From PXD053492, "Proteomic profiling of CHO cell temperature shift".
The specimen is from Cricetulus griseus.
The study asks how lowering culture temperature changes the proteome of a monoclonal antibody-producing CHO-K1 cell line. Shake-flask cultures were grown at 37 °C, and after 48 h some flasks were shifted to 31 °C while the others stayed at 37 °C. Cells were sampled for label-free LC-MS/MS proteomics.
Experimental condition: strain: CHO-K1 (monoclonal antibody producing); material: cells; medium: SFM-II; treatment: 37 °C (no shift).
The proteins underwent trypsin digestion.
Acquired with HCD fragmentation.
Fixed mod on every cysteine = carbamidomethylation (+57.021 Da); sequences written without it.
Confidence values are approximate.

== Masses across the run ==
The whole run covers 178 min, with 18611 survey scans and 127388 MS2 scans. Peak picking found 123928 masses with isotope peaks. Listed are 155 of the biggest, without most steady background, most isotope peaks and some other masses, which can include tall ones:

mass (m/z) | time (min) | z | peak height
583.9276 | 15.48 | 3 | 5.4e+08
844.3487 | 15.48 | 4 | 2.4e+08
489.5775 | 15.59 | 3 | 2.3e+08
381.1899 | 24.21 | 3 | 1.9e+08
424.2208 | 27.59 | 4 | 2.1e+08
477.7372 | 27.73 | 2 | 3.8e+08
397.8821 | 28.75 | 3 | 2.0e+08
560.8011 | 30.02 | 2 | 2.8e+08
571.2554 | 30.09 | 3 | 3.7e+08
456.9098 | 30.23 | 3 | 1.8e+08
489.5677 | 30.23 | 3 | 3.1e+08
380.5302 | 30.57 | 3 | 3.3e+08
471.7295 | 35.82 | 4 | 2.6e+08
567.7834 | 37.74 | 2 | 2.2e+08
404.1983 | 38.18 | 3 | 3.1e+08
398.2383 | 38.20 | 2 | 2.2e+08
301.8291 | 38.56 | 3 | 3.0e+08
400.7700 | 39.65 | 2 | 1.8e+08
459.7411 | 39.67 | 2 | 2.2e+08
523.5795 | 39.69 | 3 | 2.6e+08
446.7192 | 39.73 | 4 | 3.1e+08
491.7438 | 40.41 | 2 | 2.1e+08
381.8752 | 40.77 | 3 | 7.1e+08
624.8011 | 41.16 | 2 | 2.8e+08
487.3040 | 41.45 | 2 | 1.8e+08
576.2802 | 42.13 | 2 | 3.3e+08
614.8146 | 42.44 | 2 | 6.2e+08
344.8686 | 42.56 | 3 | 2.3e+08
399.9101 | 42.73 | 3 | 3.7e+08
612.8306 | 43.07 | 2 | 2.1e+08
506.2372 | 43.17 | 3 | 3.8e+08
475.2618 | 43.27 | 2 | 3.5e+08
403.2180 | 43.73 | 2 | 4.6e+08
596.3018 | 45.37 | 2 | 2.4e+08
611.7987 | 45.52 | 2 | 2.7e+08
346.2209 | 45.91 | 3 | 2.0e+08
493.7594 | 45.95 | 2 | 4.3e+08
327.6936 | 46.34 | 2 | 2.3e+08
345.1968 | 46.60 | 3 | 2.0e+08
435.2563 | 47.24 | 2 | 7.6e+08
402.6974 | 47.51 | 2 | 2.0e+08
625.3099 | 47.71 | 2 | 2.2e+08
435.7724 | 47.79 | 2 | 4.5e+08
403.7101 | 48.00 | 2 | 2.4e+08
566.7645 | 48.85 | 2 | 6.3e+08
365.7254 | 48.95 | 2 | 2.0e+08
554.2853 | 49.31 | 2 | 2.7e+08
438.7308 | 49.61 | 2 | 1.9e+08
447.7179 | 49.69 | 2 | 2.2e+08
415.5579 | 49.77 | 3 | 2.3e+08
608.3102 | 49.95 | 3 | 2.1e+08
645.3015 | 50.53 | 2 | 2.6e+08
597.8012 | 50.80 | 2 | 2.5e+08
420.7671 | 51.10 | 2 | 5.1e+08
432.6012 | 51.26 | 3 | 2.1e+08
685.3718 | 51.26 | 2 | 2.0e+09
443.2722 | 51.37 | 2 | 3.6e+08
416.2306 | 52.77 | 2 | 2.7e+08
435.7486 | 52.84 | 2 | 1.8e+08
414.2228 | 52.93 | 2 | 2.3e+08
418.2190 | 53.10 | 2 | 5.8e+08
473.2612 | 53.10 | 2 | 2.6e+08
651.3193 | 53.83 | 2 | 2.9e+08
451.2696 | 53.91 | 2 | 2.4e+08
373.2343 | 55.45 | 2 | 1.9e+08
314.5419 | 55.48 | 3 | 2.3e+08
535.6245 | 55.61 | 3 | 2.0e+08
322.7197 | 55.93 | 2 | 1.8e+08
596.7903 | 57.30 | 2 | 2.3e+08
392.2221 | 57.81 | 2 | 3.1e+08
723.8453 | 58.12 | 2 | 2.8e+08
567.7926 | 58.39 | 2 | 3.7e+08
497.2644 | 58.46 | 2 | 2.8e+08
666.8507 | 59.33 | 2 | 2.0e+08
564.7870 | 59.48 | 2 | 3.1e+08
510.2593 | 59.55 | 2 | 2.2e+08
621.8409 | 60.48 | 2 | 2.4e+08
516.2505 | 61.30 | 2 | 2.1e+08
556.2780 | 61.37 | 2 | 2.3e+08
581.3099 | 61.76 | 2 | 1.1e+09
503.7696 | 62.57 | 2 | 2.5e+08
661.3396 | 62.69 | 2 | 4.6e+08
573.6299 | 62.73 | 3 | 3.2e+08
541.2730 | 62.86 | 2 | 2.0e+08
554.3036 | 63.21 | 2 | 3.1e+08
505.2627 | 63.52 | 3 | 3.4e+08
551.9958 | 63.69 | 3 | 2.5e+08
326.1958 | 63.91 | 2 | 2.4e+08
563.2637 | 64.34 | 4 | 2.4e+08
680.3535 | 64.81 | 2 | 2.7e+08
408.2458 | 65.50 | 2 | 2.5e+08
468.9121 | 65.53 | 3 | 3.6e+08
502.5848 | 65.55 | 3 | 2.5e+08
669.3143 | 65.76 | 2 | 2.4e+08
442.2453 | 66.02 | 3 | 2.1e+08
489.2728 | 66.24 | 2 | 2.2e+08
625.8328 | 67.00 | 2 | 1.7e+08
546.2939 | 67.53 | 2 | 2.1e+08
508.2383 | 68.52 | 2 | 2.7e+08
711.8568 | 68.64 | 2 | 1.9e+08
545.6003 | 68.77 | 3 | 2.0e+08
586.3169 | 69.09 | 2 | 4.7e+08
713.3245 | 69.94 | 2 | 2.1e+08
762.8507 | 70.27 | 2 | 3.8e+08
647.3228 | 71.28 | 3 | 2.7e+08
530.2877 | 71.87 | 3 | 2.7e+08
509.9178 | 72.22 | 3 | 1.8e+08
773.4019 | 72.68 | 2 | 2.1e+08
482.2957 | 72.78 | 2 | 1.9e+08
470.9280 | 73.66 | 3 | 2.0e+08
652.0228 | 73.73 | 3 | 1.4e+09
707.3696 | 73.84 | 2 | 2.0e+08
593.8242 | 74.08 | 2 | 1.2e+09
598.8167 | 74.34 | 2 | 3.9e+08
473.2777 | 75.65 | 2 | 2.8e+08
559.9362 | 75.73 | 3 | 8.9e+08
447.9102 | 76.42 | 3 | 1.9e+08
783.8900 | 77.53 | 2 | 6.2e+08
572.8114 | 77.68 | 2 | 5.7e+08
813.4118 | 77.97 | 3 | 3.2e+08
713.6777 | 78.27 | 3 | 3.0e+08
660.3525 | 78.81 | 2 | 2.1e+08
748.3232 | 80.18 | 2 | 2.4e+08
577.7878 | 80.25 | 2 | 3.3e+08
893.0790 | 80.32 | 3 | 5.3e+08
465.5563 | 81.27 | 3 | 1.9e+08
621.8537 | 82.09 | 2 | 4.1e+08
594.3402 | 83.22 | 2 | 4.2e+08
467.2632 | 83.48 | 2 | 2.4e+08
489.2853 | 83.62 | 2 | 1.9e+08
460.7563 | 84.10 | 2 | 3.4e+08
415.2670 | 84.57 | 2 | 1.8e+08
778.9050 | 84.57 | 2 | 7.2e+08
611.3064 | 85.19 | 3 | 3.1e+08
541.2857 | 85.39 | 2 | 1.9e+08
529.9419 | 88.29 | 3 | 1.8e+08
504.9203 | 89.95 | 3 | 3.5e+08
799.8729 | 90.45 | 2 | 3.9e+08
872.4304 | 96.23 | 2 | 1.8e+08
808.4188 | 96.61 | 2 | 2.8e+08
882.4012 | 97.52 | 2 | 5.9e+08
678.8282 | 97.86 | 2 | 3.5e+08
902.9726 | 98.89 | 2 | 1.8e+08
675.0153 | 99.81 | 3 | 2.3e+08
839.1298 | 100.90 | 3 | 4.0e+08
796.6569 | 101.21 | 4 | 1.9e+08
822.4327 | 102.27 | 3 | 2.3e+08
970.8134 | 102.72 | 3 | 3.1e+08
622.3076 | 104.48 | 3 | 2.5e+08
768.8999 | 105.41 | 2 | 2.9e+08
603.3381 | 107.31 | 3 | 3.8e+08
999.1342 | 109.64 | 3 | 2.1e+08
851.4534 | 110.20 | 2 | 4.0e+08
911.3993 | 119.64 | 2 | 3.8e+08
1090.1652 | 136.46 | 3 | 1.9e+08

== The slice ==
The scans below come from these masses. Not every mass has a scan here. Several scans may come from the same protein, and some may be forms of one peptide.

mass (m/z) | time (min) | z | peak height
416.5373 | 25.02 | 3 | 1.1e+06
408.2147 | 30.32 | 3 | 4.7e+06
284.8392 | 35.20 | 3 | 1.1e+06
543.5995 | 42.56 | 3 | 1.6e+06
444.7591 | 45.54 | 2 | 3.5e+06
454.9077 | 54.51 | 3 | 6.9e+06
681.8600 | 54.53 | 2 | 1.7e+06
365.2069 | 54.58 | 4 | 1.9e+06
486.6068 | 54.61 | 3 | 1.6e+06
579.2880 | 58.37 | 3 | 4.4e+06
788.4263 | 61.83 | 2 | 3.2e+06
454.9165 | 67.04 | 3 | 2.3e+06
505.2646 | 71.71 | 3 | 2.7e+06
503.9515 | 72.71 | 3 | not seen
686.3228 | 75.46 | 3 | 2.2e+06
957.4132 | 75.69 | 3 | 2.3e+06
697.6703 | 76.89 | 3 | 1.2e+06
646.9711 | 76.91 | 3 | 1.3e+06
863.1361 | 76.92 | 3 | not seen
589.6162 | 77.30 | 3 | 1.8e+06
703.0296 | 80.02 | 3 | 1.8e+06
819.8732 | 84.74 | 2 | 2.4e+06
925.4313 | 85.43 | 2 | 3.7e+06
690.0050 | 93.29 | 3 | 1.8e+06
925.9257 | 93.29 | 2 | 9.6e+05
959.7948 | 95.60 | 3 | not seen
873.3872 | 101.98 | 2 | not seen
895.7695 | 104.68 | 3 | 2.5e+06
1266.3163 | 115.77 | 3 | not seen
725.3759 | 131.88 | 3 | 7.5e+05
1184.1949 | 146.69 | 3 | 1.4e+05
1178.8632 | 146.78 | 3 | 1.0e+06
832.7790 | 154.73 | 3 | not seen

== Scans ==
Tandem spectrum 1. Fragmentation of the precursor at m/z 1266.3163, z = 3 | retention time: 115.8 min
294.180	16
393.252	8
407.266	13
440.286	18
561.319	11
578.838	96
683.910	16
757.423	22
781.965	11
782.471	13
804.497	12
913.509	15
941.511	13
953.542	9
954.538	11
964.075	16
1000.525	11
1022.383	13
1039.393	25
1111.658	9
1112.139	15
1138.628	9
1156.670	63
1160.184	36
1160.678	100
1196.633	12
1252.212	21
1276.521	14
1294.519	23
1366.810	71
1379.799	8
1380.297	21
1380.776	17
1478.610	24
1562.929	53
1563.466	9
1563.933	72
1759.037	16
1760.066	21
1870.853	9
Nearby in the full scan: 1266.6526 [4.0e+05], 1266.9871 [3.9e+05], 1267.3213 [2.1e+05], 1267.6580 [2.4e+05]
Leading candidate: MEYGPSSADTPSAPSPPPTPAPVPVPLPPSAPAPVPVPK, probability 90%
Fragment annotation:
mz,ion
294.180,PVP internal
393.252,PVPV internal
407.266,PVPL internal
440.286,y4
578.838,y12^2
683.910,y14^2
781.965,y16^2
782.471,y16^2+i
804.497,y8
964.075,y20^2
1039.393,b10
1111.658,y23^2
1156.670,y12
1160.184,y24^2
1252.212,y26^2
1276.521,b13-18
1294.519,b13
1366.810,y14
1379.799,y29^2
1380.297,y29^2+i
1478.610,b15
1562.929,y16
1563.933,y16+i
1759.037,y18
1870.853,b19

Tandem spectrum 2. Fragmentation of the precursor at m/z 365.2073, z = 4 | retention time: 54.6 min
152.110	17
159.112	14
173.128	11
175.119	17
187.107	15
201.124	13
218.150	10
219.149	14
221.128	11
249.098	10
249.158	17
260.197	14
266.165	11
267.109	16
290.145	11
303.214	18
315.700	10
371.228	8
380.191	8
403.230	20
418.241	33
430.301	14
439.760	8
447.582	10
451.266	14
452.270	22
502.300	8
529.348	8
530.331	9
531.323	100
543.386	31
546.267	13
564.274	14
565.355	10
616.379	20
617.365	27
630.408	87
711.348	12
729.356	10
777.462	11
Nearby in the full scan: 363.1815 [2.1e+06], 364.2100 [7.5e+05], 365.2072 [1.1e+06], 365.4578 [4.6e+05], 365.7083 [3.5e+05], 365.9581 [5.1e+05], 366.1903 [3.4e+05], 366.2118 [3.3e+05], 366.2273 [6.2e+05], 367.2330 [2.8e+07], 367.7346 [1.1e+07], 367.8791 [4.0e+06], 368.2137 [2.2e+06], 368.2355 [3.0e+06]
Leading candidate: VEHLTTFVLDRK, probability 99%
Fragment annotation:
mz,ion
152.110,y2^2
201.124,a2
266.165,y4^2
303.214,y2
315.700,y5^2
380.191,EHL internal
418.241,y3
439.760,y7^2
531.323,y4
777.462,y6

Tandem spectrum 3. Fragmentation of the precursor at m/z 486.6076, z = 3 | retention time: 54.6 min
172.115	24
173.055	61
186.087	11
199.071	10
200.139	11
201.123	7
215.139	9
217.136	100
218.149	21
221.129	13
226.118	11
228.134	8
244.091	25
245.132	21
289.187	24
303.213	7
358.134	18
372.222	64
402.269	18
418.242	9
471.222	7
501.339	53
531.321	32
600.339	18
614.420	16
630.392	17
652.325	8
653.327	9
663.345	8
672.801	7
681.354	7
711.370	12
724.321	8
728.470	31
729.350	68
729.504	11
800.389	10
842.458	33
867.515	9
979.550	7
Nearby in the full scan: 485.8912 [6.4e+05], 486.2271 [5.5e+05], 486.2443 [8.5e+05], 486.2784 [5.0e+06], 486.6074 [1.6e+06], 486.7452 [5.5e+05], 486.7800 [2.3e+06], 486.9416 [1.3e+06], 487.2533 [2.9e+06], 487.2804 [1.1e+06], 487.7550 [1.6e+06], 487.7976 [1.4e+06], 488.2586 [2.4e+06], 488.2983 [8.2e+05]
The same neutral mass as scan 2, at another charge and at about the same time. The peaks in common include that scan's y2, y3 and y4.
Leading candidate: VEHLTTFVLDRK, probability 90%
Fragment annotation:
mz,ion
201.123,a2
303.213,y2
418.242,y3
531.321,y4
630.392,y5
663.345,b6-18
681.354,b6
979.550,y8

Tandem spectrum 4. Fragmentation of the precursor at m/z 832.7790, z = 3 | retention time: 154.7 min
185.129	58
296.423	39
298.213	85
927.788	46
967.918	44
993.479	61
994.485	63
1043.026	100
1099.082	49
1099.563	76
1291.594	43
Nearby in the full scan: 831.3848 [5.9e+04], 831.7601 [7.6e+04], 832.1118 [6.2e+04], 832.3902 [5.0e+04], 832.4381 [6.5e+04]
Leading candidate: VVVLVGHDAVREALGGQAEEFSGR via the M+1 peak, probability 60%
Fragment annotation:
mz,ion
185.129,AL internal
298.213,b3
993.479,y19^2
1043.026,y20^2
1099.563,y21^2

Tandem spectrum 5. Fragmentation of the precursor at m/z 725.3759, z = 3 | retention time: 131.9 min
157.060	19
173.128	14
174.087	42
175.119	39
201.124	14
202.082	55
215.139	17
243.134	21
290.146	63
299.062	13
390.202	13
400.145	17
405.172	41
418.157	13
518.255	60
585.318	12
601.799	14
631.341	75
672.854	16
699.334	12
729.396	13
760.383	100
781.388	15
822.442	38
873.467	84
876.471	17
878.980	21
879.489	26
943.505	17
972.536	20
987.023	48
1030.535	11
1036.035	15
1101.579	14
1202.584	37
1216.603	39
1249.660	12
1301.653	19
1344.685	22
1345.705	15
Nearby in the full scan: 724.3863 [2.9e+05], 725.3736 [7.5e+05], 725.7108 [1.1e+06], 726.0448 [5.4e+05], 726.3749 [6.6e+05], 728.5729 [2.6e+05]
Leading candidate: NSSELSVLKDEVLEILDDR, probability 99%
Fragment annotation:
mz,ion
173.128,LS-28 internal
174.087,a2
175.119,y1
201.124,LS internal
202.082,b2
215.139,EL-28 internal
243.134,EL internal
290.146,y2
400.145,b4-18
405.172,y3
418.157,b4
518.255,y4
601.799,b11^2
631.341,y5
672.854,y11^2
699.334,b7-18
729.396,y12^2
760.383,y6
822.442,y14^2
873.467,y7
876.471,b16-18^2
878.980,y15^2
879.489,y15^2+i
943.505,y16^2
972.536,y8
987.023,y17^2
1030.535,y18^2
1101.579,y9
1202.584,b11
1216.603,y10
1301.653,b12

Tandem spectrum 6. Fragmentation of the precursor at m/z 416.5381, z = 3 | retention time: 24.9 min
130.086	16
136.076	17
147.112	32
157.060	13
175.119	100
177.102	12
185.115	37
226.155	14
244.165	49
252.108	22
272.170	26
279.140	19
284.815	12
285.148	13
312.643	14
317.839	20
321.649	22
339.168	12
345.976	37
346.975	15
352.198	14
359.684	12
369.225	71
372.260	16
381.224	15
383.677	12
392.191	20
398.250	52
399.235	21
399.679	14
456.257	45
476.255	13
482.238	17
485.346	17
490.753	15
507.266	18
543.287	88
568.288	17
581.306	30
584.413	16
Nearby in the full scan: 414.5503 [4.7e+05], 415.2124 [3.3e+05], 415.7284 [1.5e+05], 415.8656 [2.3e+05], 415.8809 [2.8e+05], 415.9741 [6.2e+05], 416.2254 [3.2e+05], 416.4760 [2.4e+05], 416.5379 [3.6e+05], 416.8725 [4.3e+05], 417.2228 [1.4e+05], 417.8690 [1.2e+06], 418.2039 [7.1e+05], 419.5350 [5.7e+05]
Leading candidate: EKENGFSSPPR, probability 99%
Fragment annotation:
mz,ion
175.119,y1
185.115,y3^2
272.170,y2
352.198,y3-17
369.225,y3
456.257,y4
543.287,y5

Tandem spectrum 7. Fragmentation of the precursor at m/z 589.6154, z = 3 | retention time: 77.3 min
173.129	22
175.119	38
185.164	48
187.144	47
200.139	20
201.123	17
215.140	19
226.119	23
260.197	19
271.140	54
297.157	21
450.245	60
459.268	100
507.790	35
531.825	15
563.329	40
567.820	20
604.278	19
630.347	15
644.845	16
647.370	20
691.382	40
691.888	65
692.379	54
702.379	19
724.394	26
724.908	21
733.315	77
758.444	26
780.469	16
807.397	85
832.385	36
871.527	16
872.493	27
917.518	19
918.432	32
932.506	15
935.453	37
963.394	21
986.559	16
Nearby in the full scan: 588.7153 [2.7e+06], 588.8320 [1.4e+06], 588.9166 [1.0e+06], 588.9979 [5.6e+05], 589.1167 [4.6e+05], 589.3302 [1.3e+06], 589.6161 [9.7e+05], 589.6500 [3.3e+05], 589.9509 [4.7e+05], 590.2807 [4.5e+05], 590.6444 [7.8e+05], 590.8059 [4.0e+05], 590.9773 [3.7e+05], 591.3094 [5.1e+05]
Leading candidate: KSQMEEVQDELFQR, probability 99%
Fragment annotation:
mz,ion
175.119,y1
450.245,y3
563.329,y4
604.278,b5
733.315,b6
807.397,y6
832.385,b7
918.432,y7-17
935.453,y7

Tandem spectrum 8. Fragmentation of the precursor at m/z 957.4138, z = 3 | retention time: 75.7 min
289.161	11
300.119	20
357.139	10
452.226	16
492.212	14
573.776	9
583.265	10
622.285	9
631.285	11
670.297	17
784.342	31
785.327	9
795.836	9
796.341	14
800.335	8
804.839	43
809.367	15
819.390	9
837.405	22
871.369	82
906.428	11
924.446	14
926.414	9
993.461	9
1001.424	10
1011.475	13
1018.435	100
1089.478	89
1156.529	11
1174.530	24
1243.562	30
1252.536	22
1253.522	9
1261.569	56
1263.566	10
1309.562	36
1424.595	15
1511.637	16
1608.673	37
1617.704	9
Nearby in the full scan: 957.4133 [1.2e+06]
Leading candidate: LPSEHSSVSSYSPSDGYAFSNSMYNR via the M+1 peak, probability 99%
Fragment annotation:
mz,ion
289.161,y2
300.119,PSD internal
357.139,PSDG internal
452.226,y3
583.265,y4
622.285,b12-18^2
631.285,b12^2
670.297,y5
784.342,y6
795.836,y14-18^2
796.341,y14-17^2
800.335,b16-18^2
804.839,y14^2
809.367,b16^2
819.390,b8-18
837.405,b8
871.369,y7
906.428,b9-18
924.446,b9
926.414,b18^2
993.461,b10-18
1001.424,y8-17
1011.475,b10
1018.435,y8
1089.478,y9
1156.529,b11-18
1174.530,b11
1243.562,b12-18
1252.536,y10
1261.569,b12
1309.562,y11
1424.595,y12
1511.637,y13
1608.673,y14
1617.704,b16

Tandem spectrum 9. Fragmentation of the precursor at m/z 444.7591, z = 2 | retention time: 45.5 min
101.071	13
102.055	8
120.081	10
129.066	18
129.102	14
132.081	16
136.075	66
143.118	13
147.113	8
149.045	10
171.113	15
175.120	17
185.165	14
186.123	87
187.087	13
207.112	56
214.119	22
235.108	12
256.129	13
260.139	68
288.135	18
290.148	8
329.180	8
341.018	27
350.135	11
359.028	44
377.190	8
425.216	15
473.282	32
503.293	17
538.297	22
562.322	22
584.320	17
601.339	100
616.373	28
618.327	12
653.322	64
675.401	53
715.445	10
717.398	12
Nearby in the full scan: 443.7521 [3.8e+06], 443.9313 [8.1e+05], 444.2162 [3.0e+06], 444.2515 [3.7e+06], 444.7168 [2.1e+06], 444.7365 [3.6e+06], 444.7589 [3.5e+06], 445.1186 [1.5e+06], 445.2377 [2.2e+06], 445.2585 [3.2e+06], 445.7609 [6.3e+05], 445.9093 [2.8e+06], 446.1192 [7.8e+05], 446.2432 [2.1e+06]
Leading candidate: NVITNLSK, probability 90%
Fragment annotation:
mz,ion
129.102,y1-18
147.113,y1
186.123,a2
214.119,b2
562.322,y5
675.401,y6

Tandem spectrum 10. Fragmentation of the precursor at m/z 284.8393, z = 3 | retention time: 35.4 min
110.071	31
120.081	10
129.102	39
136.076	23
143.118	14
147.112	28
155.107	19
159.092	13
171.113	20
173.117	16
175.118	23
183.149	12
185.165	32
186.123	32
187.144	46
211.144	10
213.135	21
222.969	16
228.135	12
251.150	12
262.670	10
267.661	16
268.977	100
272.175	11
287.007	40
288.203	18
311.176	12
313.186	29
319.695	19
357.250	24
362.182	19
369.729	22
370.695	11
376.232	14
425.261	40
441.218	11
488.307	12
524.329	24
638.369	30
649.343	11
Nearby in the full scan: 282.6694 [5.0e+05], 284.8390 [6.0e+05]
Leading candidate: NLISHLR, probability 95%
Fragment annotation:
mz,ion
110.071,imm(H)
175.118,y1
213.135,y3^2
228.135,b2
288.203,y2
369.729,y6^2
425.261,y3

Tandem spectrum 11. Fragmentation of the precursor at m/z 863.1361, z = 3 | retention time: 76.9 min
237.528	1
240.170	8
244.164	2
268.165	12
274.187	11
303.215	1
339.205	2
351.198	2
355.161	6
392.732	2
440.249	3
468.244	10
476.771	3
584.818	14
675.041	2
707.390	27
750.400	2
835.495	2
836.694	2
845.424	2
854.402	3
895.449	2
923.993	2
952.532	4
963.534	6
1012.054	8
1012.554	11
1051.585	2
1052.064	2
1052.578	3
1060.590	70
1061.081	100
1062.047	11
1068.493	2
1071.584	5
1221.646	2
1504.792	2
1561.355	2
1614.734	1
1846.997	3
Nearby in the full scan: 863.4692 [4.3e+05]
Leading candidate: AEPGIPPPPRAPAPAPPGTVTQVDVR, probability 90%
Fragment annotation:
mz,ion
268.165,PGI internal
274.187,y2
355.161,b4
440.249,a5
468.244,b5
584.818,y11^2
750.400,b16-17^2
963.534,y19^2
1012.054,y20^2
1012.554,b10
1051.585,y21-18^2
1052.064,y21-17^2
1060.590,y21^2
1071.584,y10
1221.646,y12-18
1504.792,y15

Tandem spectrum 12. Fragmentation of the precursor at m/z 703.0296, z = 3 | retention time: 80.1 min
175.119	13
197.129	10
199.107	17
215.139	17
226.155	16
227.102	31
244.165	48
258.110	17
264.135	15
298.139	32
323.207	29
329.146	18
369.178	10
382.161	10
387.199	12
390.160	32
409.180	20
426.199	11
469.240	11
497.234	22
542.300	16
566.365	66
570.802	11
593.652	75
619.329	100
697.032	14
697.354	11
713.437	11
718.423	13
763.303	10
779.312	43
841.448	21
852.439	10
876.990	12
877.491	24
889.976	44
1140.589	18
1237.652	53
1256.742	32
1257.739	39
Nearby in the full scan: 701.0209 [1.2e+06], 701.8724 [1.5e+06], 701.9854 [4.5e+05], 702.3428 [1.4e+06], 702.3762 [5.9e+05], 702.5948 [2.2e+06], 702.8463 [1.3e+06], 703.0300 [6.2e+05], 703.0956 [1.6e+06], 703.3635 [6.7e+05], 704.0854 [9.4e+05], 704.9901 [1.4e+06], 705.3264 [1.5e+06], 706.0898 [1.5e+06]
Leading candidate: QEAPPSFLPPEASQLKPDR, probability 90%
Fragment annotation:
mz,ion
175.119,y1
258.110,b2
298.139,EAP internal
329.146,b3
387.199,y3
426.199,b4
542.300,PPSFL internal
570.802,y10^2
593.652,y16^3
619.329,y11^2
697.032,parent-18^3
697.354,parent-17^3
841.448,y15^2
889.976,y16^2
1140.589,y10
1237.652,y11

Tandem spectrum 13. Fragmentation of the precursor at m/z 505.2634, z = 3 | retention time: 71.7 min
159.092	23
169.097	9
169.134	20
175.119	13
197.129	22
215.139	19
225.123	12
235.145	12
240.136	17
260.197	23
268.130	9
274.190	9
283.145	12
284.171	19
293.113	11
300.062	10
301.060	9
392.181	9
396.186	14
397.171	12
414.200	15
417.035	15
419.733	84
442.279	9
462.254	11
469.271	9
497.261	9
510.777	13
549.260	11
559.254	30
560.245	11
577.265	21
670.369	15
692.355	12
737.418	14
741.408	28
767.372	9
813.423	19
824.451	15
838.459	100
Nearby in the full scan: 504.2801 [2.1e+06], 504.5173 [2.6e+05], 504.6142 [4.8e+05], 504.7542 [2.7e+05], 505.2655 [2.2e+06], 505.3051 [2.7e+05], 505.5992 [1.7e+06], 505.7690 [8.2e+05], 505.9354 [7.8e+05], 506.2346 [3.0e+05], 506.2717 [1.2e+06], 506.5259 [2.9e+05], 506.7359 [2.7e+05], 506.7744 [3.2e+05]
Leading candidate: QGVEYVPACLLHK, probability 99%
Fragment annotation:
mz,ion
169.097,PA internal
169.134,VP-28 internal
197.129,VP internal
268.130,b3-17
284.171,y2
293.113,EY internal
392.181,VEY internal
396.186,b4-18
397.171,b4-17
414.200,b4
419.733,y7^2
469.271,y8^2
559.254,b5-18
577.265,b5
670.369,y5
692.355,PACLLH internal
741.408,y6
838.459,y7

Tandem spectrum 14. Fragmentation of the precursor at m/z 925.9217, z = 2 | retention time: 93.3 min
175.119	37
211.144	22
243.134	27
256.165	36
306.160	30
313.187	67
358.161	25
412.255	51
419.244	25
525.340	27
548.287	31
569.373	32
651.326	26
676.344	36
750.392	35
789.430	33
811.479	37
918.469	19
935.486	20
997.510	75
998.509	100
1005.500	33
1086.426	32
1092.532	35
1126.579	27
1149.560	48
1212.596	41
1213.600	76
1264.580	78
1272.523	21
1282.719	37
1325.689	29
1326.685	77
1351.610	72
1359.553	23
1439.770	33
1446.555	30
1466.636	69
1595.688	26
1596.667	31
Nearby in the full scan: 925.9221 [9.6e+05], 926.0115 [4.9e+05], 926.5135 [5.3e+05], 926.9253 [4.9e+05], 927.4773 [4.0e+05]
Leading candidate: AALEDSN(+0.98)GSSELQEIMR, probability 99%
Fragment annotation:
mz,ion
175.119,y1
256.165,b3
306.160,y2
358.161,LED internal
419.244,y3
548.287,y4
676.344,y5
789.430,y6
918.469,y7
1005.500,y8
1092.532,y9
1149.560,y10
1264.580,y11
1351.610,y12
1466.636,y13
1595.688,y14

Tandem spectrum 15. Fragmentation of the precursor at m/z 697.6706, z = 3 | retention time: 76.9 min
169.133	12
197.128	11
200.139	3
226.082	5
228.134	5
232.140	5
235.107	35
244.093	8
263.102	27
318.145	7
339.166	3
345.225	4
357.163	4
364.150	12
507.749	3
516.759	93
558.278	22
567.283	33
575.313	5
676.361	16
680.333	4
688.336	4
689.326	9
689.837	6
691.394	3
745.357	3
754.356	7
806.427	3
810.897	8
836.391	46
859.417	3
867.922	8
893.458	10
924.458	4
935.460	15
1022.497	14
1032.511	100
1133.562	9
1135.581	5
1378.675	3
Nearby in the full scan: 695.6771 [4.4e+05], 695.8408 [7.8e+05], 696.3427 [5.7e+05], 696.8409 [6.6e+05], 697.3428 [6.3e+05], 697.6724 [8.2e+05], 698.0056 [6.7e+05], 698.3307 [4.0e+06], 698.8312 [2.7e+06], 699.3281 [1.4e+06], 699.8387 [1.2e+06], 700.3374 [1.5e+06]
Leading candidate: ENLNLEDQIESDSSELKK, probability 99%
Fragment annotation:
mz,ion
226.082,b2-18
244.093,b2
339.166,b3-18
567.283,b5-17
689.837,y12^2
691.394,y6
745.357,y13-18^2
754.356,y13^2
806.427,y7
810.897,y14^2
859.417,y15-17^2
867.922,y15^2
893.458,y8
924.458,y16^2
1022.497,y9
1135.581,y10
1378.675,y12
Likely interfering peptide: DFTPVCTTELGR [z=2] - y2 232.140, b2 263.102, y3 345.225, b3 364.150, y5 575.313, y6 676.361, y7 836.391, y8 935.460, y9 1032.511, y10 1133.562

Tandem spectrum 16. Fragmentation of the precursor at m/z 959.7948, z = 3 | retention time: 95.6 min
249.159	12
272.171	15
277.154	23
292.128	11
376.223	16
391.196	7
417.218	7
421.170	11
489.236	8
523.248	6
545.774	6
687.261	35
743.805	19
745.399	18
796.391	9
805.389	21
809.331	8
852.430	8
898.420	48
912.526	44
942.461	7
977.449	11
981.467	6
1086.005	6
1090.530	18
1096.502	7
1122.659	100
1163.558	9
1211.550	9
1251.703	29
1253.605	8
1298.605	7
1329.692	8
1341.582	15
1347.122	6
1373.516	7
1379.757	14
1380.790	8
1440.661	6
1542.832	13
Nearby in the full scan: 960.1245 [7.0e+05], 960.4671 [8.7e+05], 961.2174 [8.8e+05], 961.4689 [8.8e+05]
Leading candidate: ALPPAQEPDEILYVNMDEGGSHLEPR, probability 90%
Fragment annotation:
mz,ion
272.171,y2
852.430,y8
898.420,y24^3
981.467,y9
1086.005,y19^2
1096.502,y10
1298.605,y23^2
1341.582,y12
1347.122,y24^2
1440.661,y13

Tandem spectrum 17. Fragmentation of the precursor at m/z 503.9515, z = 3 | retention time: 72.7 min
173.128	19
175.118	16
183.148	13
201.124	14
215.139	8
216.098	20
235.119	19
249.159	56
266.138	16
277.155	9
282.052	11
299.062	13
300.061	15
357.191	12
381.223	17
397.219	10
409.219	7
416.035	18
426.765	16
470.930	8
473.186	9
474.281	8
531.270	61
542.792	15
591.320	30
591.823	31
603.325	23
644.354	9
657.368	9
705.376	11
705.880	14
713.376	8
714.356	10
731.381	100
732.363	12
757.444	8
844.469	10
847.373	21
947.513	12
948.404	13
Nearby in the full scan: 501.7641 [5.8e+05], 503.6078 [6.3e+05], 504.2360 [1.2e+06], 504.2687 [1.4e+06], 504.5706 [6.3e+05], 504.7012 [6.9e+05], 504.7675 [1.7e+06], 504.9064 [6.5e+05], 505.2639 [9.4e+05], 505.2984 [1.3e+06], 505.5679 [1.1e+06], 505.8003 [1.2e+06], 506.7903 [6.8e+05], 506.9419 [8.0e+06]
Leading candidate: VPLADKELLPCVR, probability 99%
Fragment annotation:
mz,ion
175.118,y1
266.138,y4^2
470.930,y12^3
531.270,y4
591.823,y10-18^2
644.354,y5
657.368,y11^2
705.880,y12^2
757.444,y6
Likely interfering peptide: YIQELWR [z=2] - b2 277.155, y3 474.281, y4 603.325, y5 731.381, y6 844.469

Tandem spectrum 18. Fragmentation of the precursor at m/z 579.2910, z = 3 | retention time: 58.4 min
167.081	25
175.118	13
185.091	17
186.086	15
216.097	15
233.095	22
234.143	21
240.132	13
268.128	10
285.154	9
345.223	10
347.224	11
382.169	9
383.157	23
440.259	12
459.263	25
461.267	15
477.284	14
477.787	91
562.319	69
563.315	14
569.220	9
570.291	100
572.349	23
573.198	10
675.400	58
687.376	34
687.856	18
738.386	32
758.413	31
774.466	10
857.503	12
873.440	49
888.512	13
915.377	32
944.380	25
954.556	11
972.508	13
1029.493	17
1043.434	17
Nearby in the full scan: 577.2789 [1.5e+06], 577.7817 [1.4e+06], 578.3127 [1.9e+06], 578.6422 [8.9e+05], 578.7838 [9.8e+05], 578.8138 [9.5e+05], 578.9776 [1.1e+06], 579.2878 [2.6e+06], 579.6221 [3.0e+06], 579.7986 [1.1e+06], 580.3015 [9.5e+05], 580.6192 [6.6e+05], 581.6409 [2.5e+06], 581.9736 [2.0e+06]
Leading candidate: EMTNDEKNVITNLSK, probability 90%
Fragment annotation:
mz,ion
233.095,a2
234.143,y2
347.224,y3
461.267,y4
562.319,y5
573.198,b5-18
675.400,y6
687.856,y12^2
738.386,y13^2
774.466,y7
888.512,y8
944.380,b8-18
1043.434,b9-18

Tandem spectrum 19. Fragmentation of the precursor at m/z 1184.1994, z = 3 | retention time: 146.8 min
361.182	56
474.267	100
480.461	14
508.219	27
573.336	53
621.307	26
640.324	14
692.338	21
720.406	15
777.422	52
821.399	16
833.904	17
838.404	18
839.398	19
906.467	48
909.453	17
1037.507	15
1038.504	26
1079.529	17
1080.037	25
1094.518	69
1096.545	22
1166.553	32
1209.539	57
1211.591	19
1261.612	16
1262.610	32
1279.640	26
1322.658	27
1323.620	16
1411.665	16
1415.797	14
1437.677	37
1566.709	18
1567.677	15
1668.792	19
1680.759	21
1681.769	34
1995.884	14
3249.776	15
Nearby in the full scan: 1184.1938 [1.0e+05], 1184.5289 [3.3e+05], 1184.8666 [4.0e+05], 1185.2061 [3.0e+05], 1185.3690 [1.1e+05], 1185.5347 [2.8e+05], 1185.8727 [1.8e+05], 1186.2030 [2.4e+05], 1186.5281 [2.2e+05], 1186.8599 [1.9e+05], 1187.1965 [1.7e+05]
Leading candidate: QPPMALAEAEQLM(+15.99)EEWNEDLDGMEGFVLEGR, probability 98%
Fragment annotation:
mz,ion
361.182,y3
474.267,y4
508.219,b5-17
573.336,y5
621.307,b6-17
692.338,b7-17
720.406,y6
777.422,y7
821.399,b8-17
838.404,b8
906.467,y8
909.453,b9
1037.507,y9
1038.504,b10
1094.518,y10
1166.553,b11
1209.539,y11
1261.612,b12-18
1262.610,b12-17
1279.640,b12
1322.658,y12
1437.677,y13
1566.709,y14
1680.759,y15
1681.769,y15+i
1995.884,y17

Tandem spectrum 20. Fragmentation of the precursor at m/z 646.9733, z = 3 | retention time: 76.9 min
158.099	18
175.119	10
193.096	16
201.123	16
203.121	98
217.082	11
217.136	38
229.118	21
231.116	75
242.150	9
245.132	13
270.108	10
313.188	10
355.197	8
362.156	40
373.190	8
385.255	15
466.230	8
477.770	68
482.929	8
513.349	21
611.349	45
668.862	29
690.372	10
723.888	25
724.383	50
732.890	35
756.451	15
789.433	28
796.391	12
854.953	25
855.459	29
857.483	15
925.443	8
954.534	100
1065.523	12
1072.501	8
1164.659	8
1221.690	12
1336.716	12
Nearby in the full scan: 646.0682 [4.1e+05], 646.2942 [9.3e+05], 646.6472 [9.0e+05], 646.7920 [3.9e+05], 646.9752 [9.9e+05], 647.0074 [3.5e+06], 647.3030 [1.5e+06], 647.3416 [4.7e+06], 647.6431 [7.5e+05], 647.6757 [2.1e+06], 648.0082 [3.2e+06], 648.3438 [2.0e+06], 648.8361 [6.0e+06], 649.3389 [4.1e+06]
Leading candidate: TDEEGKDVPDYAVLEMK, probability 60%
Fragment annotation:
mz,ion
217.082,b2
690.372,y6
1065.523,y9

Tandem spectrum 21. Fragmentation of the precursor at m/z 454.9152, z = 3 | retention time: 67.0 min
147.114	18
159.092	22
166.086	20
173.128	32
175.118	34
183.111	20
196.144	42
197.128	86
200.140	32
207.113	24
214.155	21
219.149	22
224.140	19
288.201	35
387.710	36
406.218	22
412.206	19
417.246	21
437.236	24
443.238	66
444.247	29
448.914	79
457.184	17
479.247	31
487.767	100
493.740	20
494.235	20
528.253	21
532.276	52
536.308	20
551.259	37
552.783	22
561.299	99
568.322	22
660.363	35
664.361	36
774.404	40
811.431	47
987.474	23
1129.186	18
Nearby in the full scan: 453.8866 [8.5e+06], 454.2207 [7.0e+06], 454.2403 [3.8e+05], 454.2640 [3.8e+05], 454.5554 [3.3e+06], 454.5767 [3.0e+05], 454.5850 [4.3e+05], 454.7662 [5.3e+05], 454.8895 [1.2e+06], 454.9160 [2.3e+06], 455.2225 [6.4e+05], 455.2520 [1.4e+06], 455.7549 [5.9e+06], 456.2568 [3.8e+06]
Leading candidate: QLFSLNKDELR, probability 99%
Fragment annotation:
mz,ion
175.118,y1
214.155,a2
224.140,b2-18
288.201,y2
387.710,y6^2
417.246,y3
444.247,y7^2
448.914,parent-18^3
479.247,y8-17^2
487.767,y8^2
532.276,y4
552.783,y9-17^2
561.299,y9^2
660.363,y5
774.404,y6

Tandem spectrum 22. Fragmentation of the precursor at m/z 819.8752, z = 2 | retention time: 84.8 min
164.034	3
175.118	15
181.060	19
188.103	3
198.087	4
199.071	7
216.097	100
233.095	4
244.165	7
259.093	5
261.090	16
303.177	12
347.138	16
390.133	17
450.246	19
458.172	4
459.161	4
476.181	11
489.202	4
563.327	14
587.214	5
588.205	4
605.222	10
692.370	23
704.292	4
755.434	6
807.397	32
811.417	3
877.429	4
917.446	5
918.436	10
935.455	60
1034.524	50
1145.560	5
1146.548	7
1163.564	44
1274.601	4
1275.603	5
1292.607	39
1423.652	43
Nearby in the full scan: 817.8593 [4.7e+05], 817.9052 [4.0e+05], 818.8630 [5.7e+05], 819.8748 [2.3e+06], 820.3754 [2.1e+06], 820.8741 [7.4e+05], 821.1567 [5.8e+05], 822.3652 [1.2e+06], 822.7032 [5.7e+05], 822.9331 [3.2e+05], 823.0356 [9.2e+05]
Relative to scan 7, the neutral mass is about 128.09 Da lighter. The peaks in common include that scan's y1, y3, y4, y6 and y7. Moved by the same mass: that scan's b5 to 476.181 (b4 here), b6 to 605.222 (b5 here), b7 to 704.292 (b6 here).
Leading candidate: SQMEEVQDELFQR, probability 99%
Fragment annotation:
mz,ion
175.118,y1
188.103,a2
198.087,b2-18
199.071,b2-17
216.097,b2
233.095,ME-28 internal
259.093,EE internal
261.090,ME internal
303.177,y2
347.138,b3
390.133,MEE internal
450.246,y3
458.172,b4-18
476.181,b4
489.202,MEEV internal
563.327,y4
587.214,b5-18
605.222,b5
692.370,y5
704.292,b6
807.397,y6
917.446,y7-18
918.436,y7-17
935.455,y7
1034.524,y8
1145.560,y9-18
1146.548,y9-17
1163.564,y9
1274.601,y10-18
1275.603,y10-18+i
1292.607,y10
1423.652,y11

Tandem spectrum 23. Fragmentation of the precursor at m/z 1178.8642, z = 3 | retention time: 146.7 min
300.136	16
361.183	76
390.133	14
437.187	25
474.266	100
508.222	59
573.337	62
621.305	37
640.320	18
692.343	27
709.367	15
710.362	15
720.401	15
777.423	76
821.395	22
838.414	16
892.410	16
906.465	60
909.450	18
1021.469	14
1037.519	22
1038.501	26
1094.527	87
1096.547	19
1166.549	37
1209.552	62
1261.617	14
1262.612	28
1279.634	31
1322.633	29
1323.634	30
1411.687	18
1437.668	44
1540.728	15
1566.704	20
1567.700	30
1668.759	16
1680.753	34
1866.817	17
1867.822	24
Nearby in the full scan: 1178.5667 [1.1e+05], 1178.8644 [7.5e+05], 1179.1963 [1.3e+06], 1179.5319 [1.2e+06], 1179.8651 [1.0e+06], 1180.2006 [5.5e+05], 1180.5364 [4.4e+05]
Compared with scan 19, this peptide measures about 16.01 Da lighter. Recurring here: scan 19's y8, y9, y10, y11, y12, y13, y14 and y15.
Leading candidate: QPPMALAEAEQLMEEWNEDLDGMEGFVLEGR, probability 99%
Fragment annotation:
mz,ion
300.136,PMA internal
361.183,y3
390.133,MEE internal
437.187,b4-17
474.266,y4
508.222,b5-17
573.337,y5
621.305,b6-17
692.343,b7-17
709.367,b7
720.401,y6
777.423,y7
821.395,b8-17
838.414,b8
892.410,b9-17
906.465,y8
909.450,b9
1021.469,b10-17
1037.519,y9
1038.501,b10
1094.527,y10
1166.549,b11
1209.552,y11
1261.617,b12-18
1262.612,b12-17
1279.634,b12
1322.633,y12
1323.634,y12+i
1437.668,y13
1566.704,y14
1567.700,y14+i
1668.759,b15
1680.753,y15
1866.817,y16
1867.822,y16+i

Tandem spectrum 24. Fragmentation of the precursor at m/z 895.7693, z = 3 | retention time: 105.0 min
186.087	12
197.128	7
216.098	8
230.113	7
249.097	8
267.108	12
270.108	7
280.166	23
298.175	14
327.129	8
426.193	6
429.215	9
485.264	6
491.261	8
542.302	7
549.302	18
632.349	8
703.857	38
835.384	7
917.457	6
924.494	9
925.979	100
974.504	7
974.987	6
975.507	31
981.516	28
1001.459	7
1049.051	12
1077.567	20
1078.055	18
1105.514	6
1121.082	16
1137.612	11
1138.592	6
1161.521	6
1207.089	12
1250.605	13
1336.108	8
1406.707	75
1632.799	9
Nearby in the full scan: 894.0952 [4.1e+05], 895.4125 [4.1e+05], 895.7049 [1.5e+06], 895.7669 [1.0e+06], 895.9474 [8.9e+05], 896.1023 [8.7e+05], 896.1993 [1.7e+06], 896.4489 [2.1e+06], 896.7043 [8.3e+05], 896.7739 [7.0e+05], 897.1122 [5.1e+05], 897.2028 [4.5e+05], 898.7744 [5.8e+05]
Leading candidate: NASGDSGFVPNNIMDIVRPPESGVGR, probability 90%
Fragment annotation:
mz,ion
186.087,b2
216.098,ASG internal
632.349,y12-18^2
917.457,y17-17^2
925.979,y17^2
975.507,y18^2
1049.051,y19^2
1077.567,y20^2
1121.082,y21^2
1207.089,y23^2
1250.605,y24^2

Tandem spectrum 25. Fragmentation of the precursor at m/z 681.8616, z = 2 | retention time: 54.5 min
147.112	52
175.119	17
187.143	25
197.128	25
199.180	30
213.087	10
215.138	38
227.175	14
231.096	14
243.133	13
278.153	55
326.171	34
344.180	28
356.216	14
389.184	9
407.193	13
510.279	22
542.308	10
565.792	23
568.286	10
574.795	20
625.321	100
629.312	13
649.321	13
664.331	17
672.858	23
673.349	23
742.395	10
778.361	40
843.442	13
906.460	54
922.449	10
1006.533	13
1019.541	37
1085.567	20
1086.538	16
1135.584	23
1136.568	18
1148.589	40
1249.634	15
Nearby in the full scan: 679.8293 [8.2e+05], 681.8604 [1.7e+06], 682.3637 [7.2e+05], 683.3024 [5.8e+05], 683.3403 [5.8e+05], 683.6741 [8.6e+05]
Leading candidate: ITELKEEIEMK, probability 99%
Fragment annotation:
mz,ion
147.112,y1
187.143,a2
197.128,b2-18
213.087,TE-18 internal
215.138,b2
231.096,TE internal
243.133,EL internal
278.153,y2
326.171,b3-18
344.180,b3
389.184,y3-18
407.193,y3
510.279,y8^2
565.792,y9-18^2
574.795,y9^2
625.321,y10^2
649.321,y5
672.858,parent-18^2
673.349,parent-17^2
778.361,y6
843.442,b7
906.460,y7
1019.541,y8
1085.567,b9
1148.589,y9
1249.634,y10

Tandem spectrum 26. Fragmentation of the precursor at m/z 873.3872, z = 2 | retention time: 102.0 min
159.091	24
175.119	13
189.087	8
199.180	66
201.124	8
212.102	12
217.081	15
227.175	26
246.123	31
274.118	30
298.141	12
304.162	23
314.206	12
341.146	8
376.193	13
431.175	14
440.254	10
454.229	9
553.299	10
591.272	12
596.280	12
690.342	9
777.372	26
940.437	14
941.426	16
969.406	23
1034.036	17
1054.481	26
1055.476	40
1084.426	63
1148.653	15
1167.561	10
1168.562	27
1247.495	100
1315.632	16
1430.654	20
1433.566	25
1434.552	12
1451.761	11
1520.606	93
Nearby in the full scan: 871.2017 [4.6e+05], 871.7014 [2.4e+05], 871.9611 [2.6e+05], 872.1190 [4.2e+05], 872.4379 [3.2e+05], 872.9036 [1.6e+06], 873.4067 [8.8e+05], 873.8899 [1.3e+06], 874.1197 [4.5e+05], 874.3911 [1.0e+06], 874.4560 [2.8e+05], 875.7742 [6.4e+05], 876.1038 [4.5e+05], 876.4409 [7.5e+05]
Leading candidate: DTVDFLN(+0.98)YSVTADER, probability 85%
Fragment annotation:
mz,ion
175.119,y1
189.087,a2
217.081,b2
298.141,b3-18
304.162,y2
431.175,b4
591.272,y5
690.342,y6
777.372,y7
940.437,y8
941.426,a8
969.406,b8
1055.476,y9
1168.562,y10
1315.632,y11
1430.654,y12

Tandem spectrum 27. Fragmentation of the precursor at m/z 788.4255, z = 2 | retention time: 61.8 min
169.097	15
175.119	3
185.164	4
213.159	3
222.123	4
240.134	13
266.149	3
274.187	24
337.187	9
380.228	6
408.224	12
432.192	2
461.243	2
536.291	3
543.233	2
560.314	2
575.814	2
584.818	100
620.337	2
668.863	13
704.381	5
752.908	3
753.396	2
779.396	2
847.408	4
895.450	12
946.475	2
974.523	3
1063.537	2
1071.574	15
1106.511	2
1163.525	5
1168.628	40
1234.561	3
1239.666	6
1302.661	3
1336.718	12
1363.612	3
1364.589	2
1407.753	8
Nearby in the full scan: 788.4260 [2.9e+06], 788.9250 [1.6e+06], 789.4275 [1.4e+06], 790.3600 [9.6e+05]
Relative to scan 11, this peptide measures about 1011.55 Da lighter. The peaks in common include that scan's y2, y10 and y11^2.
Leading candidate: APAPAPPGTVTQVDVR, probability 99%
Fragment annotation:
mz,ion
169.097,b2
175.119,y1
222.123,b3-18
240.134,b3
266.149,PAP internal
274.187,y2
337.187,b4
380.228,a5
408.224,b5
536.291,y10^2
575.814,y11-18^2
584.818,y11^2
620.337,y12^2
668.863,y13^2
704.381,y14^2
752.908,y15^2
974.523,y9
1071.574,y10
1168.628,y11
1239.666,y12
1302.661,b14
1336.718,y13
1407.753,y14

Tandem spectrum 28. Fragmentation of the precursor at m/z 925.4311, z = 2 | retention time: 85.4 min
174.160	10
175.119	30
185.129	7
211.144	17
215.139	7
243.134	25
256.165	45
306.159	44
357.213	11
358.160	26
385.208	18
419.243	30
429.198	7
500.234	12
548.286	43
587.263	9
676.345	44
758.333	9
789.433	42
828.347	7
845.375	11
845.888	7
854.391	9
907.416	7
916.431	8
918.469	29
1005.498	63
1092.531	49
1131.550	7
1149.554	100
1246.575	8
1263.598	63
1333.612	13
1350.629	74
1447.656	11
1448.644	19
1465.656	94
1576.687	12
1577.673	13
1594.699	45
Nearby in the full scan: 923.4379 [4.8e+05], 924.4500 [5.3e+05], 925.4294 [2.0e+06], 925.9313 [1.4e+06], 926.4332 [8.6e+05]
Compared with scan 14, the neutral mass is about 0.98 Da lighter. The peaks in common include scan 14's y3, y4, y5, y6, y7, y8, y9 and y10. Shifted by that mass: that scan's y11 to 1263.598, y12 to 1350.629, y13 to 1465.656, y14 to 1594.699.
Leading candidate: AALEDSNGSSELQEIMR, probability 99%
Fragment annotation:
mz,ion
175.119,y1
185.129,AL internal
215.139,LE-28 internal
243.134,LE internal
256.165,b3
306.159,y2
357.213,a4
358.160,LED internal
385.208,b4
419.243,y3
429.198,ALED internal
500.234,b5
548.286,y4
587.263,b6
676.345,y5
758.333,b8
789.433,y6
845.888,y15-17^2
854.391,y15^2
916.431,parent-18^2
918.469,y7
1005.498,y8
1092.531,y9
1131.550,y10-18
1149.554,y10
1246.575,y11-17
1263.598,y11
1333.612,y12-17
1350.629,y12
1447.656,y13-18
1465.656,y13
1576.687,y14-18
1577.673,y14-17
1594.699,y14

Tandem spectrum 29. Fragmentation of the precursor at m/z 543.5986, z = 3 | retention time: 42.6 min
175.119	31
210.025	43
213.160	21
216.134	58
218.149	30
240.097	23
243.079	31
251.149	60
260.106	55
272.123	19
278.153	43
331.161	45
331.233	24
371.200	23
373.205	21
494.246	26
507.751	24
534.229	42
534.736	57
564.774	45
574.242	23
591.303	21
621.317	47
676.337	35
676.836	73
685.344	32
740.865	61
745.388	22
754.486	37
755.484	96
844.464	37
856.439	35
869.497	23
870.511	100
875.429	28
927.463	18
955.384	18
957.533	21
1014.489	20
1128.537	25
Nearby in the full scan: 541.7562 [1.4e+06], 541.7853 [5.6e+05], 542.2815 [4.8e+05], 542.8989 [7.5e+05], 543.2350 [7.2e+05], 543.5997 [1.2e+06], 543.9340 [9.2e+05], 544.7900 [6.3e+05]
Leading candidate: MQQLNSAHQEALMK, probability 99%
Fragment annotation:
mz,ion
243.079,b2-17
260.106,b2
278.153,y2
507.751,y9^2
564.774,y10^2
621.317,y11^2
676.337,b12^2
676.836,y12-17^2
685.344,y12^2
740.865,y13-17^2
856.439,y7
927.463,y8
1014.489,y9
1128.537,y10

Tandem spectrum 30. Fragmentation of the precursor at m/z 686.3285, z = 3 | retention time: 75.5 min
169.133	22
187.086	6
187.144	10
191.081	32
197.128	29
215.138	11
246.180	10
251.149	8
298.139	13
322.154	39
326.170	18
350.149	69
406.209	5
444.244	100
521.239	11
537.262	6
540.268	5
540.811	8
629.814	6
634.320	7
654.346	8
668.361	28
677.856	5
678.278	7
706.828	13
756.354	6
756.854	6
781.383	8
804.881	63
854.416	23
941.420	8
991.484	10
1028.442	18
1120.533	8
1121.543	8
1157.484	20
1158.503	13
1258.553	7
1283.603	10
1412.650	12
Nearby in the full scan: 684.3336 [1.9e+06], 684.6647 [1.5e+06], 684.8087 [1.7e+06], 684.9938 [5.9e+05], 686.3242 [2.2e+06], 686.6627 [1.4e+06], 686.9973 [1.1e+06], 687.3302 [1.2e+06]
Leading candidate: YWVPVEYEEEEKTEVK, probability 99%
Fragment annotation:
mz,ion
246.180,y2
322.154,a2
326.170,PVE internal
350.149,b2
706.828,y11^2
756.354,y12^2
756.854,y12^2+i
804.881,y13^2
854.416,y14^2
991.484,y8
1120.533,y9
1121.543,y9+i
1283.603,y10
1412.650,y11
Likely interfering peptide: LTESCFLDCVK [z=2] - b2 215.138, y3 406.209, y4 521.239, y5 634.320, y6 781.383, y7 941.420, y9 1157.484

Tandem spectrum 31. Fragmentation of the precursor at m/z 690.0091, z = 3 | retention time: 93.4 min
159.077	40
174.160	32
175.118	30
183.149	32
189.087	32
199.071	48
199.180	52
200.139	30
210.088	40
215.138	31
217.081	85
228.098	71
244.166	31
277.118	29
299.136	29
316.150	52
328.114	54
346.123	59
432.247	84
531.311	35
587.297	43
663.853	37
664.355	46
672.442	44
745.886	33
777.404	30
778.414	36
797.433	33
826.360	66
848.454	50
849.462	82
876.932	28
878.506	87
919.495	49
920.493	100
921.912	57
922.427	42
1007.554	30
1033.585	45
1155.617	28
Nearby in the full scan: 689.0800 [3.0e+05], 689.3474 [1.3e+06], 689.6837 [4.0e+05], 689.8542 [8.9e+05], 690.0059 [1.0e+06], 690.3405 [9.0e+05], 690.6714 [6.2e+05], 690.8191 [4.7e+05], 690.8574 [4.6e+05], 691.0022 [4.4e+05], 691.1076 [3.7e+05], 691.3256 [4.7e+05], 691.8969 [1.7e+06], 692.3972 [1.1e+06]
Leading candidate: ASSAFDYTAFEPHIVPSTK, probability 90%
Fragment annotation:
mz,ion
159.077,b2
228.098,b3-18
299.136,b4-18
432.247,y4
531.311,y5
663.853,y12^2
664.355,y12^2+i
878.506,y8
1007.554,y9

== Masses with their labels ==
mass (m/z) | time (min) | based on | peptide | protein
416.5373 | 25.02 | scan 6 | EKENGFSSPPR | TOP1
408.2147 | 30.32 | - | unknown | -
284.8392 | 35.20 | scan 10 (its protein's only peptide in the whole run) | NLISHLR | Hic2 (rests on one peptide)
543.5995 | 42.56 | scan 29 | MQQLNSAHQEALMK | Kinetochore protein NUF2 (A0A8C2M9Q1)
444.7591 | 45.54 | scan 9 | NVITNLSK | TOP1
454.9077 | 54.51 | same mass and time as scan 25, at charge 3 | ITELKEEIEMK | Pfdn4
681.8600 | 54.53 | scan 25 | ITELKEEIEMK | Pfdn4
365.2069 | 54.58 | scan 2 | VEHLTTFVLDRK | Epidermal growth factor receptor kinase substrate 8 (A0A061I028)
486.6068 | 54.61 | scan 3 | VEHLTTFVLDRK | Epidermal growth factor receptor kinase substrate 8 (A0A061I028)
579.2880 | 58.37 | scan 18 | EMTNDEKNVITNLSK | TOP1
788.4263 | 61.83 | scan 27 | APAPAPPGTVTQVDVR | Epidermal growth factor receptor kinase substrate 8 (A0A061I028)
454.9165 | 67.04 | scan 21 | QLFSLNKDELR | Epidermal growth factor receptor kinase substrate 8 (A0A061I028)
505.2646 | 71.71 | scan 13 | QGVEYVPACLLHK | Surf2
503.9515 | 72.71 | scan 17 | VPLADKELLPCVR | Aifm2
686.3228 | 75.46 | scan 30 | YWVPVEYEEEEKTEVK | Flii
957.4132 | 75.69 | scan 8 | LPSEHSSVSSYSPSDGYAFSNSMYNR via the M+1 peak | Epidermal growth factor receptor kinase substrate 8 (A0A061I028)
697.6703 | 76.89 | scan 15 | ENLNLEDQIESDSSELKK | Kinetochore protein NUF2 (A0A8C2M9Q1)
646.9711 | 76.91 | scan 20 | TDEEGKDVPDYAVLEMK (uncertain) | receptor protein-tyrosine kinase (G3IA10), if the peptide is right
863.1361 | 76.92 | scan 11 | AEPGIPPPPRAPAPAPPGTVTQVDVR | Epidermal growth factor receptor kinase substrate 8 (A0A061I028)
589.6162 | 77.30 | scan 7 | KSQMEEVQDELFQR | Epidermal growth factor receptor kinase substrate 8 (A0A061I028)
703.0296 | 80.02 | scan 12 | QEAPPSFLPPEASQLKPDR | receptor protein-tyrosine kinase (G3IA10)
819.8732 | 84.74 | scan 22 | SQMEEVQDELFQR | Epidermal growth factor receptor kinase substrate 8 (A0A061I028)
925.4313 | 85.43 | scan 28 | AALEDSNGSSELQEIMR | Epidermal growth factor receptor kinase substrate 8 (A0A061I028)
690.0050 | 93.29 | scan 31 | ASSAFDYTAFEPHIVPSTK | Surf2
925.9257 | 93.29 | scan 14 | AALEDSN(+0.98)GSSELQEIMR | Epidermal growth factor receptor kinase substrate 8 (A0A061I028)
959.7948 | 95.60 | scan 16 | ALPPAQEPDEILYVNMDEGGSHLEPR | receptor protein-tyrosine kinase (G3IA10)
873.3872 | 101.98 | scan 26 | DTVDFLN(+0.98)YSVTADER | Epidermal growth factor receptor kinase substrate 8 (A0A061I028)
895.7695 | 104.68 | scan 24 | NASGDSGFVPNNIMDIVRPPESGVGR | Epidermal growth factor receptor kinase substrate 8 (A0A061I028)
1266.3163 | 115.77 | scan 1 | MEYGPSSADTPSAPSPPPTPAPVPVPLPPSAPAPVPVPK | Epidermal growth factor receptor kinase substrate 8 (A0A061I028)
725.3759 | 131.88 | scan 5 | NSSELSVLKDEVLEILDDR | Epidermal growth factor receptor kinase substrate 8 (A0A061I028)
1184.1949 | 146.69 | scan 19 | QPPMALAEAEQLM(+15.99)EEWNEDLDGMEGFVLEGR | Flii
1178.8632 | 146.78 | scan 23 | QPPMALAEAEQLMEEWNEDLDGMEGFVLEGR | Flii
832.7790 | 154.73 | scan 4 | VVVLVGHDAVREALGGQAEEFSGR via the M+1 peak (uncertain) | receptor protein-tyrosine kinase (G3IA10), if the peptide is right

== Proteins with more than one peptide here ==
- Scans 1, 2, 3, 5, 7, 8, 11, 14, 21, 22, 24, 26, 27 and 28: 12 peptides of Epidermal growth factor receptor kinase substrate 8 (H671_8g19417, A0A061I028). These scans cover residues 67-78, 207-232, 391-405, 477-502, 547-565, 573-598, 612-650, 685-698, 755-765 and 783-799 of its 823 residues.
- Scans 6, 9 and 18: 3 peptides of DNA topoisomerase 1 (TOP1, Q07050). These scans cover residues 107-117 and 287-301 of its 767 residues.
- Scans 12 and 16: 2 peptides of receptor protein-tyrosine kinase (I79_020426, G3IA10). These scans cover residues 1007-1032 and 1083-1101 of its 1566 residues. Scans 4 and 20 may belong here too.
- Scans 13 and 31: 2 peptides of Surfeit locus protein 2 isoform X1 (Surf2, A0A9J7G8C7). These scans cover residues 58-76 and 119-131 of its 257 residues.
- Scans 15 and 29: 2 peptides of Kinetochore protein NUF2 (A0A8C2M9Q1). These scans cover residues 152-165 and 316-333 of its 472 residues.
- Scans 19, 23 and 30: 2 peptides of Protein flightless-1 homolog (Flii, A0A9J7GCW7). These scans cover residues 885-915 and 940-955 of its 1271 residues.